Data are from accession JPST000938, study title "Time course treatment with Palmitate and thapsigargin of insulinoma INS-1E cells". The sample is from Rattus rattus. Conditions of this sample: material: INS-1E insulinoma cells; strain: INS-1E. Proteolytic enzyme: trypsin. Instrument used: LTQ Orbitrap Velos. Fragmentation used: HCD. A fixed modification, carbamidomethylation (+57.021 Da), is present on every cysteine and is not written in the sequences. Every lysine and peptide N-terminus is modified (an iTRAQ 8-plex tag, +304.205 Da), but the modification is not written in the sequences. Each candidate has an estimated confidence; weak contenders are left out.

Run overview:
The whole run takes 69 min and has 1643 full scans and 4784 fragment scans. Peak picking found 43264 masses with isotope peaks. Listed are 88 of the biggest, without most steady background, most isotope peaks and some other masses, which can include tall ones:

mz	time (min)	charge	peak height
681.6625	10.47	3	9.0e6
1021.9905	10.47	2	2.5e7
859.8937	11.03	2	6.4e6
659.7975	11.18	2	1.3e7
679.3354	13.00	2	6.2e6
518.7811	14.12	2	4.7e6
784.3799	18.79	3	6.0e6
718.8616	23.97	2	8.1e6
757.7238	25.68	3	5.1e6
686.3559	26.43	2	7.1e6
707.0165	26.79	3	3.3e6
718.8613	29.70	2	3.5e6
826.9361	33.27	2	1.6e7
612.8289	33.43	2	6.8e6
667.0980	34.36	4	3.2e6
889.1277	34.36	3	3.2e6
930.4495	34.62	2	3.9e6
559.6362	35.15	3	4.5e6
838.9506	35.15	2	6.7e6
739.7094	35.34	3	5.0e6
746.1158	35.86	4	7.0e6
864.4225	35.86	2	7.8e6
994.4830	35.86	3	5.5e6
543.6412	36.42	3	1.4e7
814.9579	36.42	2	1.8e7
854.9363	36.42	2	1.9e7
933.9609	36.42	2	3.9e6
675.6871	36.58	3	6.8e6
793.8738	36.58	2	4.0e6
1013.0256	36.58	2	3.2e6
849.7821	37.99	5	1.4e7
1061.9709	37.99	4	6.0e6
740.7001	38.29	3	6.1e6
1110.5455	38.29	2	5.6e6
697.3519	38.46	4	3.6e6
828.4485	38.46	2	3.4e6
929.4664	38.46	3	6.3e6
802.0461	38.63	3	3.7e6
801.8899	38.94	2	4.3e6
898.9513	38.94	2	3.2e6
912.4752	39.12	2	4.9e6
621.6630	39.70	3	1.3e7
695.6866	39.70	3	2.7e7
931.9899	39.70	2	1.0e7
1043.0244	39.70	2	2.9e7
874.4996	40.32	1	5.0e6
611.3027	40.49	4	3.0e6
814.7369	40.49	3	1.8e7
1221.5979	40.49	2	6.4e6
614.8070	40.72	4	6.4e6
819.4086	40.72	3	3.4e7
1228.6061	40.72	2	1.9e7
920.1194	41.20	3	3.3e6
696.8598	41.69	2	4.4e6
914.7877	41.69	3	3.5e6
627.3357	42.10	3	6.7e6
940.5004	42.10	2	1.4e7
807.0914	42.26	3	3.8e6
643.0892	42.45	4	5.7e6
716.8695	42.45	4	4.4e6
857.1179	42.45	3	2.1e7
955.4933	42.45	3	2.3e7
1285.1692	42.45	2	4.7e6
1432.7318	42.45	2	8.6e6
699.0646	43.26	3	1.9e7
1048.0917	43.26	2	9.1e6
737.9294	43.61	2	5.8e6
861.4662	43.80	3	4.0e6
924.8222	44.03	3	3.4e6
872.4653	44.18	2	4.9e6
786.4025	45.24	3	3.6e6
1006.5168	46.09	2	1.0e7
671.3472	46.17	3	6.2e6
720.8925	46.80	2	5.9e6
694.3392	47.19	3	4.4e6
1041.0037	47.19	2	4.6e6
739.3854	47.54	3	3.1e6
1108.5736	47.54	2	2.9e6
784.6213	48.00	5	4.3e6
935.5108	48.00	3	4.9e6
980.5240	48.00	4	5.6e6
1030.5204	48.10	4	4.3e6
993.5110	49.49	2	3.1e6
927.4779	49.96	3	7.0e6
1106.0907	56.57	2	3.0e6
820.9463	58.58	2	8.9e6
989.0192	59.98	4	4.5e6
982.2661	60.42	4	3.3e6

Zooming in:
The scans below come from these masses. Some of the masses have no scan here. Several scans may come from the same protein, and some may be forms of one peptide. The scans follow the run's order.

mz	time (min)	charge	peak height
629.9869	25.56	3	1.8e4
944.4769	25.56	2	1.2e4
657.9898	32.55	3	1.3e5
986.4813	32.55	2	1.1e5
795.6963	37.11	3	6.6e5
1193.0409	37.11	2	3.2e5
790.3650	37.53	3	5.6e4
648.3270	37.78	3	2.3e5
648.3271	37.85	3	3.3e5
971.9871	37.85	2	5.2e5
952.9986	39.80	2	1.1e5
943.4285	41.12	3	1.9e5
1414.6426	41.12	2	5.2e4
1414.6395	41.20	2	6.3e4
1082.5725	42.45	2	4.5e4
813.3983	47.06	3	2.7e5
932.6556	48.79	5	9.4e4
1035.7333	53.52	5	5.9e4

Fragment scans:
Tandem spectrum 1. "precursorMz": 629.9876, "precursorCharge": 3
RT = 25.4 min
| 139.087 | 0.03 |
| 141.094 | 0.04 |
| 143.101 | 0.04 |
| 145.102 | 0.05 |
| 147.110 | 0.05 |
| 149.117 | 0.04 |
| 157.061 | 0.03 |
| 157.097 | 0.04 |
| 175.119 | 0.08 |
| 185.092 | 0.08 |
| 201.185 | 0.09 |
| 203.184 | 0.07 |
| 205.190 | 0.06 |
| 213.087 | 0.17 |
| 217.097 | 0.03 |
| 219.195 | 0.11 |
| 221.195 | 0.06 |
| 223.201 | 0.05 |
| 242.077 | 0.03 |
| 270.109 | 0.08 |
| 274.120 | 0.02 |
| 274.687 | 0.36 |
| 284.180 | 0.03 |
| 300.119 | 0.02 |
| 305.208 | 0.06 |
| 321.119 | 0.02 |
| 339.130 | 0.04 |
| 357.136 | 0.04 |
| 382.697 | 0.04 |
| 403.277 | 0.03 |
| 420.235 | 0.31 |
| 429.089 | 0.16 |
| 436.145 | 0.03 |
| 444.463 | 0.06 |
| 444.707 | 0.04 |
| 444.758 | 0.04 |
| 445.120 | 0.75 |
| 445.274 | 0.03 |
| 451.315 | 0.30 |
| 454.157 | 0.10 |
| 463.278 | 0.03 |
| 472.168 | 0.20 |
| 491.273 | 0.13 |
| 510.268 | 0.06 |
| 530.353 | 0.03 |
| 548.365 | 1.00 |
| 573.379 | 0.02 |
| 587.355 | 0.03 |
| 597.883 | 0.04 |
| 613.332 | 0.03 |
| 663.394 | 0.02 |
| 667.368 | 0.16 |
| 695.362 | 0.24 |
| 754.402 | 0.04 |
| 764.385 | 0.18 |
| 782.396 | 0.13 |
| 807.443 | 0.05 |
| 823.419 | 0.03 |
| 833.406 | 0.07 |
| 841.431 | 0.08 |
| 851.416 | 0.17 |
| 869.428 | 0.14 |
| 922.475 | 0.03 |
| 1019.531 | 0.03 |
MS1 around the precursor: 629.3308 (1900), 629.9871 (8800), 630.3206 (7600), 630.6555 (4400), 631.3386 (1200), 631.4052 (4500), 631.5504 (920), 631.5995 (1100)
Peptide: DAGFSSPDGSDPK (99%)
Assignments: 157.097 = SP-CO internal; 185.092 = SP internal; 213.087 = PD internal; 270.109 = PDG internal; 274.687 = y2²⁺; 300.119 = SPD internal; 305.208 = tag ion; 357.136 = SPDG internal; 420.235 = b1; 451.315 = y1; 463.278 = a2; 472.168 = PDGSD internal; 491.273 = b2; 510.268 = y7²⁺; 530.353 = y2-H2O; 548.365 = y2; 663.394 = y3; 667.368 = a4; 695.362 = b4; 754.402 = a5; 764.385 = b5-H2O; 782.396 = b5; 807.443 = y5; 841.431 = a6; 851.416 = b6-H2O; 869.428 = b6; 922.475 = y6; 1019.531 = y7

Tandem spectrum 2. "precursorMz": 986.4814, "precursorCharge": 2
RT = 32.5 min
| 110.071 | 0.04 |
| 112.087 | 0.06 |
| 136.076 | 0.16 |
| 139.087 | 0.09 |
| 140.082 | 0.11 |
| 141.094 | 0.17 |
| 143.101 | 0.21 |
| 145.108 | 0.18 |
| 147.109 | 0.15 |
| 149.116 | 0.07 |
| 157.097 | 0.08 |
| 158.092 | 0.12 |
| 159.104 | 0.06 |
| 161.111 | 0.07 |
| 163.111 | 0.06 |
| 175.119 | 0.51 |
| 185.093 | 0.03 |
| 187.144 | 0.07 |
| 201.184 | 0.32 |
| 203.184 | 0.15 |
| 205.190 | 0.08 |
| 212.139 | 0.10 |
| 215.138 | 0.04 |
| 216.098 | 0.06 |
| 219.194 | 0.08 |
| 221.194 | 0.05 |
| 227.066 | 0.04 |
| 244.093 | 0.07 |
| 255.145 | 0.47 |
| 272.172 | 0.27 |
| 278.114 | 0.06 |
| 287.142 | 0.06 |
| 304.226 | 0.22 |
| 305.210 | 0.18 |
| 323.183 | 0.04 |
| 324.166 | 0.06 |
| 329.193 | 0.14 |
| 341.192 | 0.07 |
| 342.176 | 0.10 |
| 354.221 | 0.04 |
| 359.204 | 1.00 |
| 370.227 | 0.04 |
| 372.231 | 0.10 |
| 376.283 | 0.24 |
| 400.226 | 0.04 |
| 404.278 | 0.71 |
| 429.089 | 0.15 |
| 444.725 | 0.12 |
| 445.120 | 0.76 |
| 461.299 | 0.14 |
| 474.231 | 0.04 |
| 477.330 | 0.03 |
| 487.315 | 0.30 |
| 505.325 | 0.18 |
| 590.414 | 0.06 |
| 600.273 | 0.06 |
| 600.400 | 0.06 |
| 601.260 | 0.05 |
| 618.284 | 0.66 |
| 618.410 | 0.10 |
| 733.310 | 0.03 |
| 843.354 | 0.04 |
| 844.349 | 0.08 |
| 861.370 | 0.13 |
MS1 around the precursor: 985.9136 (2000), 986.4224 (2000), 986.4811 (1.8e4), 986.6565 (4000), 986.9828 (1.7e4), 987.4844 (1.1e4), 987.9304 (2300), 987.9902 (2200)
Peptide: VTLYNTDQDGSDSPR (99%)
Assignments: 112.087 = R-NH3 immonium; 136.076 = Y immonium; 157.097 = SP-CO internal; 158.092 = y1-NH3; 175.119 = y1; 185.093 = SP internal; 187.144 = TL-CO internal; 215.138 = TL internal; 216.098 = NT internal; 244.093 = DQ internal; 255.145 = y2-NH3; 272.172 = y2; 278.114 = YN internal; 305.210 = tag ion; 341.192 = y3-H2O; 342.176 = y3-NH3; 359.204 = y3; 376.283 = a1; 404.278 = b1; 474.231 = y4; 477.330 = a2; 487.315 = b2-H2O; 505.325 = b2; 590.414 = a3; 600.273 = y6-H2O; 600.400 = b3-H2O; 601.260 = y6-NH3; 618.284 = y6; 618.410 = b3; 733.310 = y7; 843.354 = y8-H2O; 844.349 = y8-NH3; 861.370 = y8

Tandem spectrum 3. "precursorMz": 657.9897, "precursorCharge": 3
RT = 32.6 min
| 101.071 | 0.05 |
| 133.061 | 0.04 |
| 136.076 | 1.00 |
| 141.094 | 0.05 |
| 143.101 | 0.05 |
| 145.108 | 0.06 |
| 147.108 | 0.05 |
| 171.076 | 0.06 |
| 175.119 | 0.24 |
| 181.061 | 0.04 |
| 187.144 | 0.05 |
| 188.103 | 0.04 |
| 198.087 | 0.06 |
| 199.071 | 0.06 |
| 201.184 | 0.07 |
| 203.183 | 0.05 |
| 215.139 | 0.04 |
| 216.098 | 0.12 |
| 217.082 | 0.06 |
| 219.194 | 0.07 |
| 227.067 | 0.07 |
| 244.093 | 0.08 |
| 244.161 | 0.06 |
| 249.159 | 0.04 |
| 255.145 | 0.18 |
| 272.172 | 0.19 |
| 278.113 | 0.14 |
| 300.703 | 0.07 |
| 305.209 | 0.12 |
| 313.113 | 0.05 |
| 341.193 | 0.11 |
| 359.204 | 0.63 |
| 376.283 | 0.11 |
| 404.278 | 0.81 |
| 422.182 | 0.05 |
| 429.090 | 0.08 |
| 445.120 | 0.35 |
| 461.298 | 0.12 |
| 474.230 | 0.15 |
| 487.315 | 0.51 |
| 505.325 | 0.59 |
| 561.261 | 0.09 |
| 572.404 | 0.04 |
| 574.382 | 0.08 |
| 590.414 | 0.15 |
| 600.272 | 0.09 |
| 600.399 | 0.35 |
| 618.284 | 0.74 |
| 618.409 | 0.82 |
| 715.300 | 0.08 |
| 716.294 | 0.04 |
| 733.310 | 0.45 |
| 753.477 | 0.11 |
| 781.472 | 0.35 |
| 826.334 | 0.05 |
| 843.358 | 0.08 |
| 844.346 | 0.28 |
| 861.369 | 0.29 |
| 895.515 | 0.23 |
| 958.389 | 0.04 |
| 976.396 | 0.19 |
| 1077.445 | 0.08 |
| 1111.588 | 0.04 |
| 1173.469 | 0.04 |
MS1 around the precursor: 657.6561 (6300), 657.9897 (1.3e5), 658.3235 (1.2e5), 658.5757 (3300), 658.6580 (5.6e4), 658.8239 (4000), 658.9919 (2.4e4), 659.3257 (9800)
Same neutral mass as scan 2, at another charge and at about the same time. Shared peaks include that scan's b3, y1, y2, y3, y4, y6, y7 and y8.
Peptide: VTLYNTDQDGSDSPR (99%)
Assignments: 101.071 = Q immonium; 136.076 = Y immonium; 175.119 = y1; 187.144 = TL-CO internal; 188.103 = NT-CO internal; 198.087 = NT-H2O internal; 199.071 = TD-H2O internal; 215.139 = TL internal; 216.098 = NT internal; 217.082 = TD internal; 244.093 = DQ internal; 255.145 = y2-NH3; 272.172 = y2; 278.113 = YN internal; 305.209 = tag ion; 341.193 = y3-H2O; 359.204 = y3; 376.283 = a1; 404.278 = b1; 422.182 = y8-H2O²⁺; 474.230 = y4; 487.315 = b2-H2O; 505.325 = b2; 561.261 = y5; 590.414 = a3; 600.272 = y6-H2O; 600.399 = b3-H2O; 618.284 = y6; 618.409 = b3; 715.300 = y7-H2O; 716.294 = y7-H2O M+1; 733.310 = y7; 753.477 = a4; 781.472 = b4; 843.358 = y8-H2O; 844.346 = y8-NH3; 861.369 = y8; 895.515 = b5; 958.389 = y9-H2O; 976.396 = y9; 1077.445 = y10; 1111.588 = b7; 1173.469 = y11-H2O

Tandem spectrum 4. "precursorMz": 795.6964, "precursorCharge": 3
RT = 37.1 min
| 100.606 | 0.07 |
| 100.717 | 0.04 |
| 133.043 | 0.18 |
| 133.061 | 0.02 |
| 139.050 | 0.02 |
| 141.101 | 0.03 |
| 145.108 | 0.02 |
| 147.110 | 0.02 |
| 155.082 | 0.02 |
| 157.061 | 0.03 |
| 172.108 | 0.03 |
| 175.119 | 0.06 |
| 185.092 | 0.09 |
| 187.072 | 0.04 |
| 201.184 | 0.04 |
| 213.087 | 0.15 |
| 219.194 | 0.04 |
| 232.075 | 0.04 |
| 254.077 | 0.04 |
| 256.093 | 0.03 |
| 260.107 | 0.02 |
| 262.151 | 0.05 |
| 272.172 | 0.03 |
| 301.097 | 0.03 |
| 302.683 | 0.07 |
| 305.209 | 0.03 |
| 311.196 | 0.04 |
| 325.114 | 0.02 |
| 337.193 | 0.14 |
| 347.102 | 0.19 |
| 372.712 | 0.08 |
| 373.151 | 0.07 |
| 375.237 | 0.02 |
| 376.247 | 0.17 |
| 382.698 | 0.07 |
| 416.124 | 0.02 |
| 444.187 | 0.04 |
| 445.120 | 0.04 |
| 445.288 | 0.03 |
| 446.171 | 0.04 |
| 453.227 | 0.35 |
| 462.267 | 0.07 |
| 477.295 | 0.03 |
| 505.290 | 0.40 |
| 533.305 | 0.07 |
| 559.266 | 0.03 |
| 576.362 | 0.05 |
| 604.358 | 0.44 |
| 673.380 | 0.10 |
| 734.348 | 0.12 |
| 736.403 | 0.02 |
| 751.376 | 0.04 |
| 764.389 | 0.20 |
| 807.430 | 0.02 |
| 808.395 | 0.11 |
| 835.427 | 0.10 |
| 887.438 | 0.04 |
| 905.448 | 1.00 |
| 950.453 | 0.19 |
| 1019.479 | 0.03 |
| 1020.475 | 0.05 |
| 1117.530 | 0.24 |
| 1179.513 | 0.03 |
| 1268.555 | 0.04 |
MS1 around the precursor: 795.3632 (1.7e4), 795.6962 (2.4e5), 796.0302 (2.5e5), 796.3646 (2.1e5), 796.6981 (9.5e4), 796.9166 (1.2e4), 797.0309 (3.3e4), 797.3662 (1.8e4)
Peptide: AEVCADCSAPDPGW[+31.9898]ASISR (90%)
Assignments: 133.043 = C(cam) immonium; 155.082 = PG internal; 175.119 = y1; 185.092 = PD-CO internal; 187.072 = AD internal; 213.087 = PD internal; 232.075 = CA internal; 260.107 = VC internal; 262.151 = y2; 305.209 = tag ion; 347.102 = CAD internal; 373.151 = PGW[+31.9898] internal; 375.237 = y3; 376.247 = b1; 444.187 = PGW[+31.9898]A internal; 446.171 = VCAD internal; 453.227 = y8²⁺; 462.267 = y4; 477.295 = a2; 505.290 = b2; 533.305 = y5; 559.266 = y10²⁺; 576.362 = a3; 604.358 = b3; 734.348 = y6-NH3; 736.403 = a4; 751.376 = y6; 764.389 = b4; 807.430 = a5; 808.395 = y7; 835.427 = b5; 887.438 = y8-H2O; 905.448 = y8; 950.453 = b6; 1020.475 = y9; 1117.530 = y10; 1179.513 = b8-H2O; 1268.555 = b9

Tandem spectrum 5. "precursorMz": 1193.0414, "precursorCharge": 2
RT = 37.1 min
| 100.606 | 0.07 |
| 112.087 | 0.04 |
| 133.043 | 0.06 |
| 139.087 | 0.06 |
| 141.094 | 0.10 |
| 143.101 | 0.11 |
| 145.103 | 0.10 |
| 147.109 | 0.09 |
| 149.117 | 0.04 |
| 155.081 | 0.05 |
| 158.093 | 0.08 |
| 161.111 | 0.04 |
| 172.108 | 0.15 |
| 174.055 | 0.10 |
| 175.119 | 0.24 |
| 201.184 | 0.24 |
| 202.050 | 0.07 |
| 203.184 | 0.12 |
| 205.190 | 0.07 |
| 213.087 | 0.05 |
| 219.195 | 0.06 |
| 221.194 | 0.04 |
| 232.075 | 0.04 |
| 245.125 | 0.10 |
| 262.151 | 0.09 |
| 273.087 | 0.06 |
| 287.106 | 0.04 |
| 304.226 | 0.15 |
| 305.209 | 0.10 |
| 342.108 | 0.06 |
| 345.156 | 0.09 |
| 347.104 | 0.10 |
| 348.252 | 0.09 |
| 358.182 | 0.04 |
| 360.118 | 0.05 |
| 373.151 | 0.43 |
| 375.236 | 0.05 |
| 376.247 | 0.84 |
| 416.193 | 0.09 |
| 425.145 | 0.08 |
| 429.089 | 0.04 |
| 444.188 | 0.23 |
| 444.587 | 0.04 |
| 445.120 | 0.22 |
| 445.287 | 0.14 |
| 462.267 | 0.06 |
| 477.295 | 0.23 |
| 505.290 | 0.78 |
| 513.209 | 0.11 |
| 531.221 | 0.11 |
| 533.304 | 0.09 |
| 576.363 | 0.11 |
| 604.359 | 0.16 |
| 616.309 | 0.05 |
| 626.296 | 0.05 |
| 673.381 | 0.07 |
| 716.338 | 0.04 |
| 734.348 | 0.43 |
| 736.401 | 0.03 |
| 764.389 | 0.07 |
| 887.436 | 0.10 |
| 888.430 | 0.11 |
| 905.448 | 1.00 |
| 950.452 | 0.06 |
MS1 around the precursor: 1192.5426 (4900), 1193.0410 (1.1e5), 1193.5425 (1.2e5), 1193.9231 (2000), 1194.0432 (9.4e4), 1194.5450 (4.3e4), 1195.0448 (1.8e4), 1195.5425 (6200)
Same neutral mass as scan 4, at another charge and at about the same time. Recurring here: that scan's b4, b6, y1, y2, y3, y4, y5 and y8.
Peptide: AEVCADCSAPDPGW[+31.9898]ASISR (85%)
Assignments: 112.087 = R-NH3 immonium; 133.043 = C(cam) immonium; 155.081 = PG internal; 158.093 = y1-NH3; 175.119 = y1; 213.087 = PD internal; 232.075 = CA internal; 245.125 = y2-NH3; 262.151 = y2; 305.209 = tag ion; 347.104 = CAD internal; 348.252 = a1; 373.151 = PGW[+31.9898] internal; 375.236 = y3; 376.247 = b1; 444.188 = PGW[+31.9898]A internal; 462.267 = y4; 477.295 = a2; 505.290 = b2; 531.221 = PGW[+31.9898]AS internal; 533.304 = y5; 576.363 = a3; 604.359 = b3; 734.348 = y6-NH3; 736.401 = a4; 764.389 = b4; 887.436 = y8-H2O; 888.430 = y8-NH3; 905.448 = y8; 950.452 = b6

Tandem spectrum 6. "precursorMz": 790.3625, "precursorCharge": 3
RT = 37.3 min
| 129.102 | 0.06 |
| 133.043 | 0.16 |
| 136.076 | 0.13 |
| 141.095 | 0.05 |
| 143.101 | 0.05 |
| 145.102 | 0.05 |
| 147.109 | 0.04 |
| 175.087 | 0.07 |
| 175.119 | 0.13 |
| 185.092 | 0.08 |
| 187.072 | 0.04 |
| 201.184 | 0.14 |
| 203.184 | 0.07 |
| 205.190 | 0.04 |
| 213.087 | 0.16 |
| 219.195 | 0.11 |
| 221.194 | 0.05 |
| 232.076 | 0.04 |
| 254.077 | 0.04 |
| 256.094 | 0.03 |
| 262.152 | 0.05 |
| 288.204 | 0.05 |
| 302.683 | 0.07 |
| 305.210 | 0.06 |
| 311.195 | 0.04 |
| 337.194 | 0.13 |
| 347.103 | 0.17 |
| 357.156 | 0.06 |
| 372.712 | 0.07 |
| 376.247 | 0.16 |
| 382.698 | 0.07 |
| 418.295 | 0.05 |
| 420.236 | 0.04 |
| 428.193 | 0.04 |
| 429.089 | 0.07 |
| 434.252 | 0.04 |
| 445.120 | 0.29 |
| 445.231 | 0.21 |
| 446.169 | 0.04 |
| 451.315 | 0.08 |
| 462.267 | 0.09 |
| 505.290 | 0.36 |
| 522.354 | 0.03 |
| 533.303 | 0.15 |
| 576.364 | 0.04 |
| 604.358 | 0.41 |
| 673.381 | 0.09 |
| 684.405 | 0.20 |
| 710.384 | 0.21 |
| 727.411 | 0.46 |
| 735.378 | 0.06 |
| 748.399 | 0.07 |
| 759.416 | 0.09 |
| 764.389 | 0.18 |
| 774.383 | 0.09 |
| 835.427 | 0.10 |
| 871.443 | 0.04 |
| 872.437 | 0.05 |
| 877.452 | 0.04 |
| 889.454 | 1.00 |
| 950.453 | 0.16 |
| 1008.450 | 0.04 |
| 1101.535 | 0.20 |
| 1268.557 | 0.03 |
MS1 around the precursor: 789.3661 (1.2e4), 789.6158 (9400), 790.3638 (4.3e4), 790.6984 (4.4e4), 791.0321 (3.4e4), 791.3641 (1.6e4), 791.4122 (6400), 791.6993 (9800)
Compared with scan 4, the neutral mass is about 16.00 Da lighter. Shared peaks include scan 4's b4, b5, b6, b9, y1, y2, y4 and y5. Moved by the same mass, divided by the ion's charge: scan 4's y6 to 735.378, y8 to 889.454, y8²⁺ to 445.231, y10 to 1101.535.
Peptide: AEVCADCSAPDPGW[+15.9949]ASISR (55%); or AEVCADCSAPDP[+15.9949]GWASISR (30%)
Assignments under the best match: 133.043 = C(cam) immonium; 175.119 = y1; 185.092 = PD-CO internal; 187.072 = AD internal; 213.087 = PD internal; 232.076 = CA internal; 262.152 = y2; 305.210 = tag ion; 347.103 = CAD internal; 357.156 = PGW[+15.9949] internal; 376.247 = b1; 428.193 = PGW[+15.9949]A internal; 445.231 = y8²⁺; 446.169 = VCAD internal; 462.267 = y4; 505.290 = b2; 533.303 = y5; 576.364 = a3; 604.358 = b3; 735.378 = y6; 764.389 = b4; 774.383 = y7-H2O; 835.427 = b5; 871.443 = y8-H2O; 872.437 = y8-NH3; 889.454 = y8; 950.453 = b6; 1101.535 = y10; 1268.557 = b9

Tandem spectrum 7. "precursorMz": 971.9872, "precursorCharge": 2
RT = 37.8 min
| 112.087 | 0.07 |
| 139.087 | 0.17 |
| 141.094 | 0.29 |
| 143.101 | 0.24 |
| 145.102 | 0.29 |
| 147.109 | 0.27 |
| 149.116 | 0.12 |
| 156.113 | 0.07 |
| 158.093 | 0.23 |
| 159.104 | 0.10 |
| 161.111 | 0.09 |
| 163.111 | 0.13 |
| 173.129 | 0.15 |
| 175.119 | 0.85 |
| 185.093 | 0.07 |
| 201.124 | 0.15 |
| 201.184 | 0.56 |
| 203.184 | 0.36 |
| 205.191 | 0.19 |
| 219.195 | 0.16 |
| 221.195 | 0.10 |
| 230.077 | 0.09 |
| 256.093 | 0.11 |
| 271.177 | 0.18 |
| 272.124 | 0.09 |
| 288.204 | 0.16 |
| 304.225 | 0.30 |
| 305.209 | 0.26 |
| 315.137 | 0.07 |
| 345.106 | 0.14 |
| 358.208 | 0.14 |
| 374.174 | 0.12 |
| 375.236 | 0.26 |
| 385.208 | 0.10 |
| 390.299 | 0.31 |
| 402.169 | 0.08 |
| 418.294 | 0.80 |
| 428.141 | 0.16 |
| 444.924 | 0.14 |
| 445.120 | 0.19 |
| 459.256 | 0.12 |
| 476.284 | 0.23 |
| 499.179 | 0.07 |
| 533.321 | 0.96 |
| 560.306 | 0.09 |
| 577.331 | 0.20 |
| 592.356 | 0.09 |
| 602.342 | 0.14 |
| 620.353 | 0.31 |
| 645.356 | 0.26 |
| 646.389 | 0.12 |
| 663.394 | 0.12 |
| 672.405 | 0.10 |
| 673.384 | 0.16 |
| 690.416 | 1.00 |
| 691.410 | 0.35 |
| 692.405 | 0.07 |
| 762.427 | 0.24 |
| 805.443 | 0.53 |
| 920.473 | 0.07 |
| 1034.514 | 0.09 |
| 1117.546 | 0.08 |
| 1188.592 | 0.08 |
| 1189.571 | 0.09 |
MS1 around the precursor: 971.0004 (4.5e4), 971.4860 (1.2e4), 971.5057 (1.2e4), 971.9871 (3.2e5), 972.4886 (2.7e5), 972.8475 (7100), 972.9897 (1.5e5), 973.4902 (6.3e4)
Peptide: IDSAAM[+15.9949]NDDITTSLR (99%)
Assignments: 112.087 = R-NH3 immonium; 158.093 = y1-NH3; 173.129 = SL-CO internal; 175.119 = y1; 201.124 = SL internal; 230.077 = ND internal; 271.177 = y2-NH3; 288.204 = y2; 305.209 = tag ion; 345.106 = NDD internal; 358.208 = y3-NH3; 375.236 = y3; 390.299 = a1; 418.294 = b1; 459.256 = y4-NH3; 476.284 = y4; 533.321 = b2; 560.306 = y5-NH3; 577.331 = y5; 592.356 = a3; 602.342 = b3-H2O; 620.353 = b3; 672.405 = y6-H2O; 673.384 = b4-H2O; 690.416 = y6; 691.410 = y6 M+1; 692.405 = y6 M+2; 762.427 = b5; 805.443 = y7; 920.473 = y8; 1034.514 = y9; 1117.546 = y10-CH4SO; 1188.592 = y11-CH4SO; 1189.571 = b9-CH4SO

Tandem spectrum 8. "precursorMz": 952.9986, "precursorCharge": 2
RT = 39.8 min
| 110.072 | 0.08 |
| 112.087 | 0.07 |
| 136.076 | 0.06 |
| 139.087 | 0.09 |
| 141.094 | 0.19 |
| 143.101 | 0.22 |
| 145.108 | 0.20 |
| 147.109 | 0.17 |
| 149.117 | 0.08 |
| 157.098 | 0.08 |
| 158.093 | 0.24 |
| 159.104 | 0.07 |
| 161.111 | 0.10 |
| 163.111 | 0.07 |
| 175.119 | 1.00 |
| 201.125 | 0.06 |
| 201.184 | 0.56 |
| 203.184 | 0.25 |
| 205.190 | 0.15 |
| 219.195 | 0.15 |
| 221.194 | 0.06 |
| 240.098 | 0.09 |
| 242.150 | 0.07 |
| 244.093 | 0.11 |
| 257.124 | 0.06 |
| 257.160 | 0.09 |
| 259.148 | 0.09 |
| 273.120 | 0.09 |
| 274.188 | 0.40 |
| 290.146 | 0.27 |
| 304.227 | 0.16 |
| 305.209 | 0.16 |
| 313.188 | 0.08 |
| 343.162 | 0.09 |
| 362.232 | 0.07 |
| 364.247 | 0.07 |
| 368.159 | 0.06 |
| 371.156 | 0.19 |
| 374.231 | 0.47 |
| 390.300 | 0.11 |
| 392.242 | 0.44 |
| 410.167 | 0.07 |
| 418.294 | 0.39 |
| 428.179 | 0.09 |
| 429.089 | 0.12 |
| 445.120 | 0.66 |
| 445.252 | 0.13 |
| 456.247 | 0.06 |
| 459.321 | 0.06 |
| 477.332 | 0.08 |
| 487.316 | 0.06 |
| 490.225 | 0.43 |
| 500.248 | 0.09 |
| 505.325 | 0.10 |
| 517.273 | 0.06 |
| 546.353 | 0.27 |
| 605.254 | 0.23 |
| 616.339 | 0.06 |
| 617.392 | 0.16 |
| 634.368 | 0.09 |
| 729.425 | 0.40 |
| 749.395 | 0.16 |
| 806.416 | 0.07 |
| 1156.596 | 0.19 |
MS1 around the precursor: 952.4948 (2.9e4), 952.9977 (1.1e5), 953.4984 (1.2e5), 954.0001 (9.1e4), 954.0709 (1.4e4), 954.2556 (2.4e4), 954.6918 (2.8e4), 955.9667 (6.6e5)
Peptide: SIEDGPSADIVNEVR (99%)
Assignments: 112.087 = R-NH3 immonium; 158.093 = y1-NH3; 175.119 = y1; 257.160 = y2-NH3; 274.188 = y2; 305.209 = tag ion; 343.162 = VNE internal; 364.247 = a1; 371.156 = PSAD internal; 392.242 = b1; 456.247 = IVNE internal; 477.332 = a2; 487.316 = b2-H2O; 500.248 = y4-NH3; 505.325 = b2; 517.273 = y4; 616.339 = y5; 634.368 = b3; 729.425 = y6; 749.395 = b4; 806.416 = b5; 1156.596 = y11

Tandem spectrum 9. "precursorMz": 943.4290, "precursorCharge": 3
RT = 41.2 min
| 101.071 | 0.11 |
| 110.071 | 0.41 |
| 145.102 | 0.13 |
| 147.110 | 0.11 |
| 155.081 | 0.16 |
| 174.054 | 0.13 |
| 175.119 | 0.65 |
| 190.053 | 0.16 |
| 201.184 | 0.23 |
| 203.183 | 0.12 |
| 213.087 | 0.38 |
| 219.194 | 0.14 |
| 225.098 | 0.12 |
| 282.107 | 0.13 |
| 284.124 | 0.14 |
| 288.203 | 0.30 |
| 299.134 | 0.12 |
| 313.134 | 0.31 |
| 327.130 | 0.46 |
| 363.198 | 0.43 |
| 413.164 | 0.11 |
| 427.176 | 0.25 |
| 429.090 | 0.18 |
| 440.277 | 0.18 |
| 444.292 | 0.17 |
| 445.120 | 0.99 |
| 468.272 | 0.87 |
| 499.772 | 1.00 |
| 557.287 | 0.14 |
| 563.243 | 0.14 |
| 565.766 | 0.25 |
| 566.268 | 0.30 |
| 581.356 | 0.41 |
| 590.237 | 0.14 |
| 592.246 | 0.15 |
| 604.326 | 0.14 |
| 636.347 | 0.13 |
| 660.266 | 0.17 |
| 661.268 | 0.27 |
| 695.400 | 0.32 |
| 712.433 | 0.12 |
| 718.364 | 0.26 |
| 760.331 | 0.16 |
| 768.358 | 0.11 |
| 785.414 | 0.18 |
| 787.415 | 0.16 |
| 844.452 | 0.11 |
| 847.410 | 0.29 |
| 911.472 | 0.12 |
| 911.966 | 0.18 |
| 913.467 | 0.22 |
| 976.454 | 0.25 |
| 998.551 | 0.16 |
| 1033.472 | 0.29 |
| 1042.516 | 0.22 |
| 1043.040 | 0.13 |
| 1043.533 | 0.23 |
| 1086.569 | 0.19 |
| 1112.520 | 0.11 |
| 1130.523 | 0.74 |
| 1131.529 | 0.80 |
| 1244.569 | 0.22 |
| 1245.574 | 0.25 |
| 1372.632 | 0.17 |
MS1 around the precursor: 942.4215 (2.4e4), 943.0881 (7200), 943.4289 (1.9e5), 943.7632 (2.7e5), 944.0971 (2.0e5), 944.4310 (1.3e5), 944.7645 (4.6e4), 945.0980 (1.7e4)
Peptide: YLNW[+31.9898]ESDQPDNPGEENCGVIR (90%)
Assignments: 101.071 = Q immonium; 175.119 = y1; 284.124 = PGE internal; 288.203 = y2; 327.130 = PDN internal; 413.164 = PGEE internal; 440.277 = a1; 444.292 = y4; 468.272 = b1; 565.766 = y10²⁺; 566.268 = y10²⁺ M+1; 581.356 = b2; 604.326 = y5; 695.400 = b3; 718.364 = y6; 847.410 = y7; 913.467 = b4; 976.454 = y8; 1033.472 = y9; 1042.516 = b5; 1043.533 = b5 M+1; 1112.520 = b6-NH3; 1130.523 = y10; 1131.529 = y10 M+1; 1244.569 = b7; 1245.574 = b7 M+1; 1372.632 = b8

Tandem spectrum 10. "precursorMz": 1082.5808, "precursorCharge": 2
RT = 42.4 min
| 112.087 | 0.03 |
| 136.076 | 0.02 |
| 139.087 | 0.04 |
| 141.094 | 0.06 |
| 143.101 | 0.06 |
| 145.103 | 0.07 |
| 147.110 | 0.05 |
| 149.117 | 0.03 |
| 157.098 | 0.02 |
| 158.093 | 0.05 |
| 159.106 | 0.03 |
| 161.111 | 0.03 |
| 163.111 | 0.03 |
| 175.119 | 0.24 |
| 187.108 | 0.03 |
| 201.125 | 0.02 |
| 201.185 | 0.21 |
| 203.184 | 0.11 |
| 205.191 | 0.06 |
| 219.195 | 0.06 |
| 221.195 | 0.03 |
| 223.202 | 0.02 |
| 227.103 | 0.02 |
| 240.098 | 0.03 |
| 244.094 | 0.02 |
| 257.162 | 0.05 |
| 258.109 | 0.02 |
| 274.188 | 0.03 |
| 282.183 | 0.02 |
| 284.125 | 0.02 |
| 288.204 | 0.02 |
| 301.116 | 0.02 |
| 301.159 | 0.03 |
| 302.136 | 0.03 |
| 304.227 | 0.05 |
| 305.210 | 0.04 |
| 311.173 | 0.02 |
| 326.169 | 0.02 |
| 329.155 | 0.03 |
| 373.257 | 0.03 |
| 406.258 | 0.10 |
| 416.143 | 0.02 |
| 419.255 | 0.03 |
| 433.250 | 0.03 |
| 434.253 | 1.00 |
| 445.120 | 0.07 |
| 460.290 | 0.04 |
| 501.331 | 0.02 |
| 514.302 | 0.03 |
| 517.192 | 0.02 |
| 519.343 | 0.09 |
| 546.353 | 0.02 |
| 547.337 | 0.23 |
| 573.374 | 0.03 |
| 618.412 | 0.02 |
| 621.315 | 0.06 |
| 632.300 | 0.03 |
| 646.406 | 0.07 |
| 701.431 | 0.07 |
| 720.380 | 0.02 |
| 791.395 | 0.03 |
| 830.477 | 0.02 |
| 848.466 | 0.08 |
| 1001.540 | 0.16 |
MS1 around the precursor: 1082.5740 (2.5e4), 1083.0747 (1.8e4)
Peptide: EIVSDVTDGNEQLSVVR (90%)
Assignments: 112.087 = R-NH3 immonium; 158.093 = y1-NH3; 175.119 = y1; 187.108 = VS internal; 201.125 = VT internal; 240.098 = EQ-H2O internal; 244.094 = NE internal; 257.162 = y2-NH3; 258.109 = EQ internal; 274.188 = y2; 284.125 = VSD-H2O internal; 301.116 = GNE internal; 302.136 = VSD internal; 305.210 = tag ion; 373.257 = y3; 406.258 = a1; 416.143 = DGNE internal; 434.253 = b1; 460.290 = y4; 519.343 = a2; 547.337 = b2; 573.374 = y5; 618.412 = a3; 646.406 = b3; 701.431 = y6; 830.477 = y7; 848.466 = b5; 1001.540 = y9

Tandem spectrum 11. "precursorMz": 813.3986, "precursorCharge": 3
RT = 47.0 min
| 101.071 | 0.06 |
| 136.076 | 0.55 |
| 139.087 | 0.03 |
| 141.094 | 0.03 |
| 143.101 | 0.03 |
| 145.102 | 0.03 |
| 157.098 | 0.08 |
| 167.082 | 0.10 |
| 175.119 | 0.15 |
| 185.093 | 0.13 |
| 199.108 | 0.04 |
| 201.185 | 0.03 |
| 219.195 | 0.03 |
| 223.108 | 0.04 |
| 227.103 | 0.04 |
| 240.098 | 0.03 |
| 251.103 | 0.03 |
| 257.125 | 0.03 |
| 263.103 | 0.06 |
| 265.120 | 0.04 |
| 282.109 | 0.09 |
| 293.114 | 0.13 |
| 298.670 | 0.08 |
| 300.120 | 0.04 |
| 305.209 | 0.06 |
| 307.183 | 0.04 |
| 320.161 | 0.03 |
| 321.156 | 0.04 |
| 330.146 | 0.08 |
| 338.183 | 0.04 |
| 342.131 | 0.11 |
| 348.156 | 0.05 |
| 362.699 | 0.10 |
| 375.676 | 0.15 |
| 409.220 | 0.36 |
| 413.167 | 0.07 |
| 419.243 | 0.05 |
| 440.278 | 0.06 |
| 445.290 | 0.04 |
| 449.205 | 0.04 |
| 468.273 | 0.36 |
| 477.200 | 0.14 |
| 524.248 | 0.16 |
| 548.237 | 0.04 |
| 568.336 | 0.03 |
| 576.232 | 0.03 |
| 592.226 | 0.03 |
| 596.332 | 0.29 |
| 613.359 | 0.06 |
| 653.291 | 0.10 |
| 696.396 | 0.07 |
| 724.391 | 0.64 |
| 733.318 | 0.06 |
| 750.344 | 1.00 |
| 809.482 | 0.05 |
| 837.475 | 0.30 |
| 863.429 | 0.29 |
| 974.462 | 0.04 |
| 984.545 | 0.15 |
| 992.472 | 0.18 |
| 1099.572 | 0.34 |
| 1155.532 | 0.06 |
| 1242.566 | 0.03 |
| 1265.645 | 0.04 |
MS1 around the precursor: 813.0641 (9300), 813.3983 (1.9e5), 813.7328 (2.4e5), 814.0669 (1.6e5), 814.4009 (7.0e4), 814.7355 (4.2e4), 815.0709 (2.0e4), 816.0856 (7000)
Peptide: no reliable match

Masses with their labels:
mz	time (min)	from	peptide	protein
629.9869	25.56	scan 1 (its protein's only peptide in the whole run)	DAGFSSPDGSDPK	Wdr48 (rests on one peptide)
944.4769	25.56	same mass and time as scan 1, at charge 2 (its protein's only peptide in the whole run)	DAGFSSPDGSDPK	Wdr48 (rests on one peptide)
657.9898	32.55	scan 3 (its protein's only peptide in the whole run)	VTLYNTDQDGSDSPR	Foxj3 (rests on one peptide)
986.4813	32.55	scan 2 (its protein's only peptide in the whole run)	VTLYNTDQDGSDSPR	Foxj3 (rests on one peptide)
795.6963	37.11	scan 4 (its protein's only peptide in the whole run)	AEVCADCSAPDPGW[+31.9898]ASISR	Git1 (rests on one peptide)
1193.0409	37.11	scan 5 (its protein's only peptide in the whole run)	AEVCADCSAPDPGW[+31.9898]ASISR	Git1 (rests on one peptide)
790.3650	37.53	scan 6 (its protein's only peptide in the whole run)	AEVCADCSAPDPGW[+15.9949]ASISR (site uncertain)	Git1 (rests on one peptide)
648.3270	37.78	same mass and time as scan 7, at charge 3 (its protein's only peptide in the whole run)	IDSAAM[+15.9949]NDDITTSLR	Dis3 (rests on one peptide)
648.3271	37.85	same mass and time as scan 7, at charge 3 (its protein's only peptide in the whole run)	IDSAAM[+15.9949]NDDITTSLR	Dis3 (rests on one peptide)
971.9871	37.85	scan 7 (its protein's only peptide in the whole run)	IDSAAM[+15.9949]NDDITTSLR	Dis3 (rests on one peptide)
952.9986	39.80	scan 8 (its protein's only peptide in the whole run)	SIEDGPSADIVNEVR	Ahctf1 (rests on one peptide)
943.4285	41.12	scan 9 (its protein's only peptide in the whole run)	YLNW[+31.9898]ESDQPDNPGEENCGVIR	Mrc2 (rests on one peptide)
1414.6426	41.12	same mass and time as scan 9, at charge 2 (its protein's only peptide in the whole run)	YLNW[+31.9898]ESDQPDNPGEENCGVIR	Mrc2 (rests on one peptide)
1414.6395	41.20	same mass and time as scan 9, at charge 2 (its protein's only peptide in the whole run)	YLNW[+31.9898]ESDQPDNPGEENCGVIR	Mrc2 (rests on one peptide)
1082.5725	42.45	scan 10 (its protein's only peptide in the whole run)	EIVSDVTDGNEQLSVVR	Eml3 (rests on one peptide)
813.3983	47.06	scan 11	unassigned	-
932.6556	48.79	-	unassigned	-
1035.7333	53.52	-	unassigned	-